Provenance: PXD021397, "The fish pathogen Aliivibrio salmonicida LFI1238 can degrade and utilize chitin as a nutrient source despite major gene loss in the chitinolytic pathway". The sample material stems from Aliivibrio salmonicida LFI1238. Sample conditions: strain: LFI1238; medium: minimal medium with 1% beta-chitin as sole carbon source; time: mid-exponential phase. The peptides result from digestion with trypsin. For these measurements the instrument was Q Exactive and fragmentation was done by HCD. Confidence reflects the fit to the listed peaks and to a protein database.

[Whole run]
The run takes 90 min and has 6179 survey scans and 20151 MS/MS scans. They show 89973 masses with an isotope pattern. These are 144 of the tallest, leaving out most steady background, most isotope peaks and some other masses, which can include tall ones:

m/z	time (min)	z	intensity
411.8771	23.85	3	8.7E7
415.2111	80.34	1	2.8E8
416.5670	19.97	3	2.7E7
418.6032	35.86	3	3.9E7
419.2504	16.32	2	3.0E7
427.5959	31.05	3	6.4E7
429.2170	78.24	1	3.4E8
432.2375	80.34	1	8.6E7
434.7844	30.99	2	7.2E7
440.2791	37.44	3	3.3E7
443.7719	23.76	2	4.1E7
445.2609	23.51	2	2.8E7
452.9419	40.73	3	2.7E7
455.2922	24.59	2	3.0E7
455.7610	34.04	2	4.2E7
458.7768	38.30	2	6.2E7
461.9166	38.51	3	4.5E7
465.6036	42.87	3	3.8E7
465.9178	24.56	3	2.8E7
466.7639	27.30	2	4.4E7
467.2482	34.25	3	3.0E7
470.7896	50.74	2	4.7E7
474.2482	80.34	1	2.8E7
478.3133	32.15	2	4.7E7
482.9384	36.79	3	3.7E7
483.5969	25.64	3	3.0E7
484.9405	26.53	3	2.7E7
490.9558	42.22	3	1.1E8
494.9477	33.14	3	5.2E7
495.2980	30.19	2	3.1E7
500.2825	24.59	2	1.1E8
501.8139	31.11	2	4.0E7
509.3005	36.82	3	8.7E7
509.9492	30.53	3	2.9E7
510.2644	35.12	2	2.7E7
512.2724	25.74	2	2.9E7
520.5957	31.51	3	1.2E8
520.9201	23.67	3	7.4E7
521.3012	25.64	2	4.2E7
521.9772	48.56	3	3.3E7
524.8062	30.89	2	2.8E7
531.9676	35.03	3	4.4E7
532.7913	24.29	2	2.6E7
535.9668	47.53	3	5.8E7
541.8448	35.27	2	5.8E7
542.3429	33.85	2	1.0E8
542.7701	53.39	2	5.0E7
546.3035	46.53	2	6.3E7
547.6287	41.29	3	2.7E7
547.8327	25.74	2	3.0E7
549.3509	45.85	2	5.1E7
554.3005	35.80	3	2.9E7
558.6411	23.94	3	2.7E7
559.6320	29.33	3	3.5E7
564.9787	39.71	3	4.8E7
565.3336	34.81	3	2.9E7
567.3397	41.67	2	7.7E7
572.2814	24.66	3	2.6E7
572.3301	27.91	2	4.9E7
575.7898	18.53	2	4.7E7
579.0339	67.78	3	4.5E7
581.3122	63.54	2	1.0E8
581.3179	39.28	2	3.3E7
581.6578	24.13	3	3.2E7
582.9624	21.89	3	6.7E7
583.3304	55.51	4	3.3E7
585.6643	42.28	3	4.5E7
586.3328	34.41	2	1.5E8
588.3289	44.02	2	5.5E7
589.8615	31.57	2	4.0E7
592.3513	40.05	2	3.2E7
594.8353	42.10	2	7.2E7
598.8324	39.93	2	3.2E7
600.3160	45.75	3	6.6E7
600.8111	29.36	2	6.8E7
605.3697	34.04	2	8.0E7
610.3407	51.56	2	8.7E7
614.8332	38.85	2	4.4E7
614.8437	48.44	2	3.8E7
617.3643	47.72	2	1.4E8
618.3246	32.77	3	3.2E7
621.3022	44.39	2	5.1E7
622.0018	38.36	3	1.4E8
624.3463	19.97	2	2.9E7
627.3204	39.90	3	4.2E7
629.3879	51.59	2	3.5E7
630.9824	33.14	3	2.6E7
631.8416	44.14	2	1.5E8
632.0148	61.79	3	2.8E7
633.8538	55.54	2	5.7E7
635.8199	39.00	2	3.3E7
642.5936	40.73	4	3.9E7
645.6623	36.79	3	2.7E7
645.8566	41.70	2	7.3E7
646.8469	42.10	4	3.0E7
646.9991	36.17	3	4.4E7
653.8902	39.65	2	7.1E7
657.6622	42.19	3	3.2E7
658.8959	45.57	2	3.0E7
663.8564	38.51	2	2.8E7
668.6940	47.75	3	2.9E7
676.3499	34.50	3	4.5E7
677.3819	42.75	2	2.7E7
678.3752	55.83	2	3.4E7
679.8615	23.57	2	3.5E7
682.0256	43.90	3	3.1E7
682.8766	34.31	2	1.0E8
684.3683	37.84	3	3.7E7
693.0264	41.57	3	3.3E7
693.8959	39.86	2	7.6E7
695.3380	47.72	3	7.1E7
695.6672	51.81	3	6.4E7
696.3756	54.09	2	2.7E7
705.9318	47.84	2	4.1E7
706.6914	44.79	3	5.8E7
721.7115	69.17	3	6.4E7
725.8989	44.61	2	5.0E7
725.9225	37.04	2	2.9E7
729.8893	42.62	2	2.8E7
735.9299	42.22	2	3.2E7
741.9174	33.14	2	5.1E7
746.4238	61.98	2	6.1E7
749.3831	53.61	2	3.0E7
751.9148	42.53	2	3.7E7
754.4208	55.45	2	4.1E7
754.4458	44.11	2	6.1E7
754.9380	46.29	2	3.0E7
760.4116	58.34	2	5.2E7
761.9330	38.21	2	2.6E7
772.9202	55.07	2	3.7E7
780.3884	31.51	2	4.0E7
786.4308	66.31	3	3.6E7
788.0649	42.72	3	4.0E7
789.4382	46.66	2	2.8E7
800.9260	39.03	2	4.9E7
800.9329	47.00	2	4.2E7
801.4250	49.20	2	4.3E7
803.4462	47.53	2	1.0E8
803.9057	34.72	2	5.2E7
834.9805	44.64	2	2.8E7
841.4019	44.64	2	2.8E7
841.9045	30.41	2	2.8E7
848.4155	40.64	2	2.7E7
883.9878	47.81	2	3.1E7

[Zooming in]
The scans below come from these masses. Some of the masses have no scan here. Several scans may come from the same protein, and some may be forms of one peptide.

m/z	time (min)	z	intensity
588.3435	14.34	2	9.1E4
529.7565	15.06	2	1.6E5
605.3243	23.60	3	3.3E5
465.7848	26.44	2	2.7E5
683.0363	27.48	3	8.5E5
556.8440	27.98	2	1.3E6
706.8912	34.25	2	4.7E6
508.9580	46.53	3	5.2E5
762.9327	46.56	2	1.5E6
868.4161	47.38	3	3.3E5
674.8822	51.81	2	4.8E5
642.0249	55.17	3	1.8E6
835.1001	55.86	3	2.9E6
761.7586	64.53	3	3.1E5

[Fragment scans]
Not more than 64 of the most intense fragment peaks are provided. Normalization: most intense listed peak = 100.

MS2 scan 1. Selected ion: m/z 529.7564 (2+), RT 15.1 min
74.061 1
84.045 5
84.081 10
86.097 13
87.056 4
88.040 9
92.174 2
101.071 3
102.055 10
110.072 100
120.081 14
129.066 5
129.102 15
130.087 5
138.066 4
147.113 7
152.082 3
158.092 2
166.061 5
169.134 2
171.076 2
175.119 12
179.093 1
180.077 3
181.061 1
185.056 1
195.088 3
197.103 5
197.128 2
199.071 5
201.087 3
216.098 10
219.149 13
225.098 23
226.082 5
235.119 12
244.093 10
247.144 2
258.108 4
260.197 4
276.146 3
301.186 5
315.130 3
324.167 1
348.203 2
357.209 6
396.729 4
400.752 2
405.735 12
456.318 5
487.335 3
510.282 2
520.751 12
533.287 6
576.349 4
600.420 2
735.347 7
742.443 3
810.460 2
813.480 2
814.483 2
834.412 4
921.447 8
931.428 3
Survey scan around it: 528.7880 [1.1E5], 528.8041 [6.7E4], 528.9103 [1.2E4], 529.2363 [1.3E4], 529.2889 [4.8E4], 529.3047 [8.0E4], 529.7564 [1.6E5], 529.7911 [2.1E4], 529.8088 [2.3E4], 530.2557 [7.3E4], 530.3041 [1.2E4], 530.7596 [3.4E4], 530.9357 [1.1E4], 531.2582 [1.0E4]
Top hit: HSVSDMINR - 99%
Peak assignments: {"86.097": "imm(L/I)", "87.056": "imm(N)", "88.040": "imm(D)", "110.072": "imm(H)", "158.092": "y1-NH3", "175.119": "y1", "197.103": "a2", "225.098": "b2", "324.167": "b3", "520.751": "parent-H2O^2+", "533.287": "y4", "735.347": "y6", "834.412": "y7", "921.447": "y8"}
Likely also present: NEAGQTPVLK [z=2] - y1 147.113, b2 244.093, y2 260.197, b3 315.130, y4 456.318, y7 742.443, y8 813.480

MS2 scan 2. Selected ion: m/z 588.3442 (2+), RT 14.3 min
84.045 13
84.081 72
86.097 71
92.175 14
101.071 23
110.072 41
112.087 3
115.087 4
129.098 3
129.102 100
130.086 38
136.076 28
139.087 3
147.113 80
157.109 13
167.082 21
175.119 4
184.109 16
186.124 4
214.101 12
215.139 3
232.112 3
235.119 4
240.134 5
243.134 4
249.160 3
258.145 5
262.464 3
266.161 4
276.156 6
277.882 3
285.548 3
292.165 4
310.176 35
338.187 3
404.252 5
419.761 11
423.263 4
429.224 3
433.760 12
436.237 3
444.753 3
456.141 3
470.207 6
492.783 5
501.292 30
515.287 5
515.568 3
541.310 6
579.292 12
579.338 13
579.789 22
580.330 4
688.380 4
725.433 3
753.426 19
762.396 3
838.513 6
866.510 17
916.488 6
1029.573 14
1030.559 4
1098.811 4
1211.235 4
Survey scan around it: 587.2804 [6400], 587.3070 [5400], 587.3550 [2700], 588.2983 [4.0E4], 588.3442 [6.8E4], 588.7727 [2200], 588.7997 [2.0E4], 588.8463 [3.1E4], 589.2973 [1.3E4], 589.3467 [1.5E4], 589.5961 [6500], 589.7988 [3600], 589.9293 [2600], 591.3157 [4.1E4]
Top hit: RPEKLELYK - 90%
Peak assignments: {"84.045": "imm(E-H2O)", "84.081": "imm(K-NH3)", "86.097": "imm(L/I)", "112.087": "imm(R-NH3)", "129.102": "y1-H2O", "130.086": "y1-NH3", "136.076": "imm(Y)", "147.113": "y1", "215.139": "internal LE-CO", "240.134": "internal EK-H2O", "243.134": "internal LE", "258.145": "internal EK", "292.165": "y2-H2O", "310.176": "y2", "423.263": "y3", "433.760": "b7^2+", "501.292": "y8-H2O^2+", "515.287": "b8^2+", "579.338": "parent-H2O^2+", "725.433": "a6", "753.426": "b6", "838.513": "a7", "866.510": "b7", "1029.573": "b8"}

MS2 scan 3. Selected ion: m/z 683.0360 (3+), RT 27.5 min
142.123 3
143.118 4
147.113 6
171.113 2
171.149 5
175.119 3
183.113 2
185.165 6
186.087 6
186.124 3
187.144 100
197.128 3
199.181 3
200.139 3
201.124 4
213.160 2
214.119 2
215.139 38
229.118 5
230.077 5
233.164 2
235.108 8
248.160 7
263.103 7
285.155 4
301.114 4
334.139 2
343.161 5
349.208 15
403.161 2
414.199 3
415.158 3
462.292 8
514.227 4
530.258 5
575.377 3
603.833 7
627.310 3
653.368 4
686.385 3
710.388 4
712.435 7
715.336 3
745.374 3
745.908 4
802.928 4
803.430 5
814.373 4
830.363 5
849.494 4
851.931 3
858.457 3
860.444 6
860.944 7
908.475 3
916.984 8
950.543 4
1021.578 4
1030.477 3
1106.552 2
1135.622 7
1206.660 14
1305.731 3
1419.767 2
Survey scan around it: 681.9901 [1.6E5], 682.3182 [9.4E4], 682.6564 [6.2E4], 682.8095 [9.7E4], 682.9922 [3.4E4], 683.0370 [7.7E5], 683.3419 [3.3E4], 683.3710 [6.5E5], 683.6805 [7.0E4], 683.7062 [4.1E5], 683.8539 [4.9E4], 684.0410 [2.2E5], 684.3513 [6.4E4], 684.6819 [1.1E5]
Top hit: TLLDNANVANATHHIITTK - 99%
Peak assignments: {"143.118": "internal VA-CO", "147.113": "y1", "171.113": "internal VA", "186.087": "internal NA", "186.124": "internal NV-CO", "187.144": "a2", "197.128": "b2-H2O", "201.124": "internal LD-CO", "214.119": "internal NV", "215.139": "b2", "229.118": "internal LD", "230.077": "internal DN", "248.160": "y2", "285.155": "internal ANV", "301.114": "internal DNA", "343.161": "internal LDN", "349.208": "y3", "414.199": "internal LDNA", "415.158": "internal DNAN", "462.292": "y4", "575.377": "y5", "603.833": "y11^2+", "653.368": "y12^2+", "710.388": "y13^2+", "712.435": "y6", "745.908": "y14^2+", "802.928": "y15^2+", "803.430": "y15^2+ isotope", "849.494": "y7", "851.931": "y16-NH3^2+", "860.444": "y16^2+", "860.944": "y16^2+ isotope", "908.475": "y17-NH3^2+", "916.984": "y17^2+", "950.543": "y8", "1021.578": "y9", "1135.622": "y10", "1206.660": "y11", "1305.731": "y12", "1419.767": "y13"}

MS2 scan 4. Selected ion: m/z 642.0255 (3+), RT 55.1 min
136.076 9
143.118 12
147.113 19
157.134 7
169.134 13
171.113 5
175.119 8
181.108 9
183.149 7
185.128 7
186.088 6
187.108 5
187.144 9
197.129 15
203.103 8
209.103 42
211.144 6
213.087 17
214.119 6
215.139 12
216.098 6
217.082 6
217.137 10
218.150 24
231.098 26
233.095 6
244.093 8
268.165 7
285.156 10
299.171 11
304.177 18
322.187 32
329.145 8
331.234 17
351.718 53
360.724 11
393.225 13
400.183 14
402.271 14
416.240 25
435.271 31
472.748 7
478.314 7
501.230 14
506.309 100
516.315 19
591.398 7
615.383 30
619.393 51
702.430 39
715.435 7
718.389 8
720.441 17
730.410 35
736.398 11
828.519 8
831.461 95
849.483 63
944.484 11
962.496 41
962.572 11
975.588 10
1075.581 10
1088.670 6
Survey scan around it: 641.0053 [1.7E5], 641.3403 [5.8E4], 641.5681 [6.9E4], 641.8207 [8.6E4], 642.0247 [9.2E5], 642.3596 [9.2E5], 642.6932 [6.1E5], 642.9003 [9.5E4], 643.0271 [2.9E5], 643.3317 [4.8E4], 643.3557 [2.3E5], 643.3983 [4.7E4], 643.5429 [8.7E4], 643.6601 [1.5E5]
Top hit: HAIIAITELMTDVNALAK - 99%
Peak assignments: {"147.113": "y1", "157.134": "internal AI-CO", "181.108": "a2", "185.128": "internal AI", "186.088": "internal NA", "187.144": "internal IT-CO", "197.129": "internal IT-H2O", "203.103": "internal TE-CO", "209.103": "b2", "213.087": "internal TE-H2O", "214.119": "internal VN", "215.139": "internal IT", "217.082": "internal TD", "218.150": "y2", "231.098": "internal TE", "233.095": "internal MT", "285.156": "internal VNA", "299.171": "internal NAL", "304.177": "b3-H2O", "322.187": "b3", "329.145": "internal DVN", "331.234": "y3", "351.718": "b7-H2O^2+", "360.724": "b7^2+", "400.183": "internal DVNA", "402.271": "y4", "435.271": "b4", "472.748": "y9-H2O^2+", "478.314": "a5", "506.309": "b5", "516.315": "y5", "591.398": "a6", "615.383": "y6", "619.393": "b6", "702.430": "b7-H2O", "720.441": "b7", "730.410": "y7", "736.398": "y14-H2O^2+", "831.461": "y8", "849.483": "b8", "944.484": "y9-H2O", "962.496": "y9", "962.572": "b9", "1075.581": "y10"}

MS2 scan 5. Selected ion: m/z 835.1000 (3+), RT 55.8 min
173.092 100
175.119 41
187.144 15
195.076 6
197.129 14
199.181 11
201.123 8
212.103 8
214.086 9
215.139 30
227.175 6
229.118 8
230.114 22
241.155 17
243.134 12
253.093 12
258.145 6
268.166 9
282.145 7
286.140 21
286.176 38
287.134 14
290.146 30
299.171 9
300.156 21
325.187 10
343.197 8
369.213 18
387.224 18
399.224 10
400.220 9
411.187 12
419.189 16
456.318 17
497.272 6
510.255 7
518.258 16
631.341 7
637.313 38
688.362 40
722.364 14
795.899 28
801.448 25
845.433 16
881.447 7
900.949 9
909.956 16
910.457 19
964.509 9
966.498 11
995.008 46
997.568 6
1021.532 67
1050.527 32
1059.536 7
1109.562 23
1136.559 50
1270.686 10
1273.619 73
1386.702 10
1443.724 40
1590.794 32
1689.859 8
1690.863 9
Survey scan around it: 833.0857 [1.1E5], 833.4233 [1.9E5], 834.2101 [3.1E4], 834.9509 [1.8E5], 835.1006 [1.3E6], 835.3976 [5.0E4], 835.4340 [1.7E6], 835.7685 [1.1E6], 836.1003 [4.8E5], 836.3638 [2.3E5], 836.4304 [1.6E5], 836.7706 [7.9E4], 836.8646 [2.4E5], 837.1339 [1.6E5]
Top hit: TALTQGLEVFGIHDGYLGLVEDR - 99%
Peak assignments: {"173.092": "b2", "175.119": "y1", "187.144": "internal LT-CO", "197.129": "internal LT-H2O", "201.123": "internal EV-CO", "212.103": "internal TQ-H2O", "215.139": "internal LT", "229.118": "internal EV", "230.114": "internal TQ", "243.134": "internal LE", "253.093": "internal HD", "268.166": "b3-H2O", "282.145": "internal GLE-H2O", "286.176": "b3", "287.134": "internal TQG", "290.146": "y2", "299.171": "internal QGL", "300.156": "internal GLE", "325.187": "internal LTQ-H2O", "343.197": "internal LTQ", "369.213": "b4-H2O", "387.224": "b4", "399.224": "internal GLEV", "400.220": "internal LTQG", "419.189": "y3", "497.272": "b5-H2O", "518.258": "y4", "631.341": "y5", "637.313": "y11^2+", "688.362": "y6", "722.364": "y13^2+", "795.899": "y14^2+", "801.448": "y7", "845.433": "y15^2+", "900.949": "y16-H2O^2+", "909.956": "y16^2+", "910.457": "y16^2+ isotope", "964.509": "y8", "966.498": "y17^2+", "995.008": "y18^2+", "1021.532": "y9", "1050.527": "y19-NH3^2+", "1109.562": "y20^2+", "1136.559": "y10", "1273.619": "y11", "1386.702": "y12", "1443.724": "y13", "1590.794": "y14", "1689.859": "y15", "1690.863": "y15 isotope"}

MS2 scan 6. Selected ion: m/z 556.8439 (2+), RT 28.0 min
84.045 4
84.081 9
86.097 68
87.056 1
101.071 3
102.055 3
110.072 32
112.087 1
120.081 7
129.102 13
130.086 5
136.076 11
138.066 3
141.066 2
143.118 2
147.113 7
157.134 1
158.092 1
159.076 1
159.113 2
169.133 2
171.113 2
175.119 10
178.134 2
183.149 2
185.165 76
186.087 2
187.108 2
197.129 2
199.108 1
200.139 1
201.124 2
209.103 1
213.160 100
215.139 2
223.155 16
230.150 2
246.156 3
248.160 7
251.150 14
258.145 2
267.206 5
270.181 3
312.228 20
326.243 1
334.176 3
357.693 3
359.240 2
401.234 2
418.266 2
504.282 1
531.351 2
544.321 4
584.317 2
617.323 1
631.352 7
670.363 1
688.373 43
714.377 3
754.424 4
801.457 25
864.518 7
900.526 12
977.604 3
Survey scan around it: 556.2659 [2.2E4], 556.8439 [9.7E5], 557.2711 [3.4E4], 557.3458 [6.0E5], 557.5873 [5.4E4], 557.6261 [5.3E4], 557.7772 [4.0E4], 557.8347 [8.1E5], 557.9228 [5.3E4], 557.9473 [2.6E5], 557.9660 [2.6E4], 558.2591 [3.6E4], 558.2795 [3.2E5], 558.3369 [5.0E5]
Top hit: VLVLGSGQLAR - 99%
Peak assignments: {"84.045": "imm(Q-NH3)", "86.097": "imm(L/I)", "101.071": "imm(Q)", "112.087": "imm(R-NH3)", "143.118": "internal LG-CO", "158.092": "y1-NH3", "171.113": "internal LG", "175.119": "y1", "185.165": "a2", "186.087": "internal GQ", "213.160": "b2", "246.156": "y2", "258.145": "internal LGS", "270.181": "internal VLG", "312.228": "b3", "326.243": "internal LVL", "359.240": "y3", "401.234": "y8^2+", "544.321": "y5", "631.352": "y6", "670.363": "y7-H2O", "688.373": "y7", "801.457": "y8", "900.526": "y9"}
Likely also present: HLGYILGITK [z=2] - y1 147.113, y2 248.160, b2 251.150, y4 418.266, y5 531.351, b5 584.317, b7 754.424, y8 864.518, y9 977.604

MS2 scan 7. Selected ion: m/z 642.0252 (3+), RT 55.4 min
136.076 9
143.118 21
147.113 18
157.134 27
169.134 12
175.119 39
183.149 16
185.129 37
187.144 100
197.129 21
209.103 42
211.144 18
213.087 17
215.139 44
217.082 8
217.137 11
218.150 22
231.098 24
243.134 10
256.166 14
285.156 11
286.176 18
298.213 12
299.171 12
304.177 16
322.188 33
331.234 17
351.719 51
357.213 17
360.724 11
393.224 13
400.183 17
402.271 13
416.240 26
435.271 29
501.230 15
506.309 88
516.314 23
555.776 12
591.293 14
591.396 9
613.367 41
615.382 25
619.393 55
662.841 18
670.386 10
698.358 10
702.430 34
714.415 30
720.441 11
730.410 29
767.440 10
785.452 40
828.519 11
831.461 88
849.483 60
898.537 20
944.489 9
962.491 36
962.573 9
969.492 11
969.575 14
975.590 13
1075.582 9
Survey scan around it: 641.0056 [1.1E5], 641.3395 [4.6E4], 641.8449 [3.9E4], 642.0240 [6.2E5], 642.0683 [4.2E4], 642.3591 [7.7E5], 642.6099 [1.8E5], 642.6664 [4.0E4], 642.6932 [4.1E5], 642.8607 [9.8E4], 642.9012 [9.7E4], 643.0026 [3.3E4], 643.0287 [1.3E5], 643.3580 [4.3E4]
Same precursor as scan 4 and at about the same time. Recurring here: scan 4's y3, y4, y5, y6, y7, y8, y9 and y10.
Top hit: HAIIAITELMTDVNALAK - 99%
Peak assignments: {"147.113": "y1", "157.134": "internal AI-CO", "185.129": "internal AI", "209.103": "b2", "213.087": "internal TE-H2O", "217.082": "internal TD", "218.150": "y2", "231.098": "internal TE", "243.134": "internal EL", "256.166": "internal ALA", "285.156": "internal VNA", "298.213": "internal AII", "299.171": "internal NAL", "304.177": "b3-H2O", "322.188": "b3", "331.234": "y3", "351.719": "b7-H2O^2+", "360.724": "b7^2+", "400.183": "internal DVNA", "402.271": "y4", "435.271": "b4", "506.309": "b5", "516.314": "y5", "591.396": "a6", "615.382": "y6", "619.393": "b6", "702.430": "b7-H2O", "720.441": "b7", "730.410": "y7", "831.461": "y8", "849.483": "b8", "944.489": "y9-H2O", "962.491": "y9", "962.573": "b9", "1075.582": "y10"}
Likely also present: TIAAIEAGDKEAATAALAIATPLLDR [z=4] - y1 175.119, b2 215.139, b3 286.176, b4 357.213, y5 613.367, y6 714.415, y7 785.452, y8 898.537, y9 969.575

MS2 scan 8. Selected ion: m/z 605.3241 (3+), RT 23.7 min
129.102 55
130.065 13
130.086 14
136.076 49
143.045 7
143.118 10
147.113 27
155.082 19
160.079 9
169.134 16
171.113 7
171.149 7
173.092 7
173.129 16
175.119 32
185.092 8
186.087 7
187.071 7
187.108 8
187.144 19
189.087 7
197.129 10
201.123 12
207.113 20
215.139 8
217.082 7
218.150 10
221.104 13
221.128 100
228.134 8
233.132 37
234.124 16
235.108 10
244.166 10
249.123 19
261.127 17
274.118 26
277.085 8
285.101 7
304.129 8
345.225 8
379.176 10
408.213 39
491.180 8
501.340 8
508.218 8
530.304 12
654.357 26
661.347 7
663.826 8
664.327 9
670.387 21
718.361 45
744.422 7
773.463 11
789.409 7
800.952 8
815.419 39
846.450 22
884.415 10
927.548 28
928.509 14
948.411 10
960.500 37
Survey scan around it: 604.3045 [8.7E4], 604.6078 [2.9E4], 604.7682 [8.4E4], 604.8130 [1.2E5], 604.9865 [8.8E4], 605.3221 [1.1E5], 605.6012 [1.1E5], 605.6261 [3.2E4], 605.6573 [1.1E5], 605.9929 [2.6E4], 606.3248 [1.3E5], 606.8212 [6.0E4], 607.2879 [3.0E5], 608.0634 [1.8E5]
Top hit: KIGVLTSGGDAPGMNAAVR - 90%
Peak assignments: {"175.119": "y1", "345.225": "y3", "408.213": "y8^2+", "530.304": "y5", "661.347": "y6", "718.361": "y7", "815.419": "y8", "928.509": "b10"}

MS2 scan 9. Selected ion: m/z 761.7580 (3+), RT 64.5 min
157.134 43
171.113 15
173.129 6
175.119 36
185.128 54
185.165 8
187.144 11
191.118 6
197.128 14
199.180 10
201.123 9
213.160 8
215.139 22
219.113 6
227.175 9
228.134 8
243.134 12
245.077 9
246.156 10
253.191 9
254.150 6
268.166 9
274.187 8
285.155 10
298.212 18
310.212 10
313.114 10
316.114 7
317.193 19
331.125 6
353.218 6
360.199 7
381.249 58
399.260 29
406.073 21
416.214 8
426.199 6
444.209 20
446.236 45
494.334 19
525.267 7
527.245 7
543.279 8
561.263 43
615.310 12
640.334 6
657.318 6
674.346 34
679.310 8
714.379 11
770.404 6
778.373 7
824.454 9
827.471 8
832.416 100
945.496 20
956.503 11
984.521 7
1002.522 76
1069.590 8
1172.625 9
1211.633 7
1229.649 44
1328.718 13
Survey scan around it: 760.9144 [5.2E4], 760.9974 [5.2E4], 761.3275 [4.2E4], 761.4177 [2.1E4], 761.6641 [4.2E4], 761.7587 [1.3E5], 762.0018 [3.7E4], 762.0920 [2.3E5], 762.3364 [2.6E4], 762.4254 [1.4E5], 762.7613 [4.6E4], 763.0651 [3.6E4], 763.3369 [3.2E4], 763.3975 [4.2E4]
Top hit: none found

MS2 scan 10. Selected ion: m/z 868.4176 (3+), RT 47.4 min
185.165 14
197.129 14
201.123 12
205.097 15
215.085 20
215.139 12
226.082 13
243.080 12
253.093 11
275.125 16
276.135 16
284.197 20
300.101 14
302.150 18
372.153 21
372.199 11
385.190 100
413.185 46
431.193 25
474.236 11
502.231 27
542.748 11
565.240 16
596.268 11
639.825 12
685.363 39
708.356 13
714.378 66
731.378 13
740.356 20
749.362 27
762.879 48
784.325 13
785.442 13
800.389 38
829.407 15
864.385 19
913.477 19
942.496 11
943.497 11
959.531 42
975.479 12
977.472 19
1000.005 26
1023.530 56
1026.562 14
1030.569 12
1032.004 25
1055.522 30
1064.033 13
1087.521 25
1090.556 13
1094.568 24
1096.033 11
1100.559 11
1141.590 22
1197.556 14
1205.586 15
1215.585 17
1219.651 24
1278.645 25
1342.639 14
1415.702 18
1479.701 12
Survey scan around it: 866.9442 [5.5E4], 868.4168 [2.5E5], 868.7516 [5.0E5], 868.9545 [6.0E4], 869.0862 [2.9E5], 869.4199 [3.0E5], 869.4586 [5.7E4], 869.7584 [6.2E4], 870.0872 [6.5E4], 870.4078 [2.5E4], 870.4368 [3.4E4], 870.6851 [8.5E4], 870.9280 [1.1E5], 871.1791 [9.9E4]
Top hit: C(pyrocam)VGIQNEQLVHHDIIDAIENM(ox)R - 75% / something unlisted - 25%
Peak assignments: {"215.085": "a2", "243.080": "b2", "300.101": "b3", "372.153": "internal QNE", "372.199": "y3-CH4SO", "385.190": "a4", "413.185": "b4", "565.240": "y4", "685.363": "y6-CH4SO", "708.356": "y12-CH4SO^2+", "740.356": "y12^2+", "749.362": "y6", "784.325": "b7", "800.389": "y7-CH4SO", "864.385": "y7", "913.477": "y8-CH4SO", "977.472": "y8", "1000.005": "y17-CH4SO^2+", "1026.562": "y9-CH4SO", "1032.004": "y17^2+", "1064.033": "y18-CH4SO^2+", "1087.521": "y18-NH3^2+", "1090.556": "y9", "1096.033": "y18^2+", "1141.590": "y10-CH4SO", "1205.586": "y10", "1278.645": "y11-CH4SO", "1342.639": "y11", "1415.702": "y12-CH4SO", "1479.701": "y12"}

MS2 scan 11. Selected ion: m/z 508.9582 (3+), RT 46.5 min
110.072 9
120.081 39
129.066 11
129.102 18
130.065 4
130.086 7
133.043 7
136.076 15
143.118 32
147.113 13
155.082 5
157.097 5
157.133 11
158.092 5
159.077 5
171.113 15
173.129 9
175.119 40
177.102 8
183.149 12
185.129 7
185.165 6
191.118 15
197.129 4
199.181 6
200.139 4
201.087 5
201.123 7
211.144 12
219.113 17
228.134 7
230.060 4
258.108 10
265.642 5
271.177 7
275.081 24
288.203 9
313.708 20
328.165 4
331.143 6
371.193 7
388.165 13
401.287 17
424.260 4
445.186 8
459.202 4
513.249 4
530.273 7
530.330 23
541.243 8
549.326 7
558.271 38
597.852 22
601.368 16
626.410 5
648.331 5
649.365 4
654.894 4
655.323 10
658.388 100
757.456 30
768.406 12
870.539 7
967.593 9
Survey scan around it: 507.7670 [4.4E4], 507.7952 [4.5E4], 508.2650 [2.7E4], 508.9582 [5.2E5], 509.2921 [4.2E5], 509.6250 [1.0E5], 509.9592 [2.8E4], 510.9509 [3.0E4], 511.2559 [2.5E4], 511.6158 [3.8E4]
Top hit: AVC(cam)NLPLVGAELIR - 99%
Peak assignments: {"129.066": "internal GA", "129.102": "internal VG-CO", "133.043": "imm(C(cam))", "143.118": "a2", "157.097": "internal VG", "158.092": "y1-NH3", "171.113": "b2", "175.119": "y1", "183.149": "internal LP-CO", "200.139": "internal NL-CO", "201.087": "internal AE", "211.144": "internal LP", "228.134": "internal NL", "258.108": "internal GAE", "271.177": "y2-NH3", "275.081": "internal C(cam)N", "288.203": "y2", "331.143": "b3", "371.193": "internal GAEL", "388.165": "internal C(cam)NL", "401.287": "y3", "445.186": "b4", "530.273": "a5", "530.330": "y4", "541.243": "b5-NH3", "558.271": "b5", "601.368": "y5", "655.323": "b6", "658.388": "y6", "757.456": "y7", "768.406": "b7", "870.539": "y8", "967.593": "y9"}

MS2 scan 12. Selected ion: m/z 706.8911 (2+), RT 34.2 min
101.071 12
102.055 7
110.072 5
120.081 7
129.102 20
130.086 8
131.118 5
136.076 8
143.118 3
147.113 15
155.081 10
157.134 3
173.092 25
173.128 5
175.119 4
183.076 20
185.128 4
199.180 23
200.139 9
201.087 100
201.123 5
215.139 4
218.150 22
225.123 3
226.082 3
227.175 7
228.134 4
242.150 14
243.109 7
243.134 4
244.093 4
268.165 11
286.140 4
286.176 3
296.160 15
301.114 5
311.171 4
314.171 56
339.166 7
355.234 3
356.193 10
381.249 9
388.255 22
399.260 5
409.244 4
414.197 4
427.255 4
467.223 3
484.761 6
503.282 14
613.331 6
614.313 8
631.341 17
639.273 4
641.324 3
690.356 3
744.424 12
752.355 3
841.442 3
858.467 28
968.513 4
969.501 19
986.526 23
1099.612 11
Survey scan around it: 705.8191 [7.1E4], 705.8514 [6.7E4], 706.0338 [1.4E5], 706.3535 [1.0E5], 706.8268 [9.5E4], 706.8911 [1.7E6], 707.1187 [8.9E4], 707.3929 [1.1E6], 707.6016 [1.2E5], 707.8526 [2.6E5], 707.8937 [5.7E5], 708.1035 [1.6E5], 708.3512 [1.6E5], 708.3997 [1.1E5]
Top hit: EALIQNIQDGIAK - 99%
Peak assignments: {"101.071": "imm(Q)", "102.055": "a1", "129.102": "y1-H2O", "130.086": "y1-NH3", "147.113": "y1", "157.134": "internal AL-CO", "173.092": "a2", "183.076": "b2-H2O", "185.128": "internal AL", "199.180": "internal LI-CO", "200.139": "y2-H2O", "201.087": "b2", "201.123": "y2-NH3", "218.150": "y2", "227.175": "internal LI", "228.134": "internal NI", "242.150": "internal IQ", "243.109": "internal QN", "244.093": "internal QD", "286.140": "internal DGI", "286.176": "a3", "296.160": "b3-H2O", "301.114": "internal QDG", "314.171": "b3", "355.234": "internal LIQ", "356.193": "internal IQN", "388.255": "y4", "399.260": "a4", "409.244": "b4-H2O", "414.197": "internal IQDG", "427.255": "b4", "484.761": "y9-H2O^2+", "503.282": "y5", "613.331": "y6-H2O", "614.313": "y6-NH3", "631.341": "y6", "744.424": "y7", "841.442": "y8-NH3", "858.467": "y8", "968.513": "y9-H2O", "969.501": "y9-NH3", "986.526": "y9", "1099.612": "y10"}

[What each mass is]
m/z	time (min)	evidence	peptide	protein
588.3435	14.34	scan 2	RPEKLELYK	pfkA
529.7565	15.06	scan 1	HSVSDMINR	pfkA
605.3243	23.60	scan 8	KIGVLTSGGDAPGMNAAVR	pfkA
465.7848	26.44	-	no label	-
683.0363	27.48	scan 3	TLLDNANVANATHHIITTK	purK
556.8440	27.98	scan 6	VLVLGSGQLAR	purK
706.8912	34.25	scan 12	EALIQNIQDGIAK	pfkA
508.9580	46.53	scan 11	AVC(cam)NLPLVGAELIR	purK
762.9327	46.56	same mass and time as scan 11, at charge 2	AVC(cam)NLPLVGAELIR	purK
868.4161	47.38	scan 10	C(pyrocam)VGIQNEQLVHHDIIDAIENM(ox)R (uncertain)	pfkA, if the peptide is right
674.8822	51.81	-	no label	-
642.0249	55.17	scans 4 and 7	HAIIAITELMTDVNALAK	pfkA
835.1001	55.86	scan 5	TALTQGLEVFGIHDGYLGLVEDR	pfkA
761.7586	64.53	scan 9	no label	-

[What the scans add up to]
- Scans 1, 2, 4, 5, 7, 8 and 12: 6 peptides of ATP-dependent 6-phosphofructokinase (pfkA, B6EMS4). These scans cover residues 4-22, 27-49, 56-64, 200-212, 216-233 and 306-314 of its 320 residues. Scan 10 may belong here too.
- Scans 3, 6 and 11: 3 peptides of N5-carboxyaminoimidazole ribonucleotide synthase (purK, B6EP26). These scans cover residues 4-14, 99-117 and 287-300 of its 372 residues.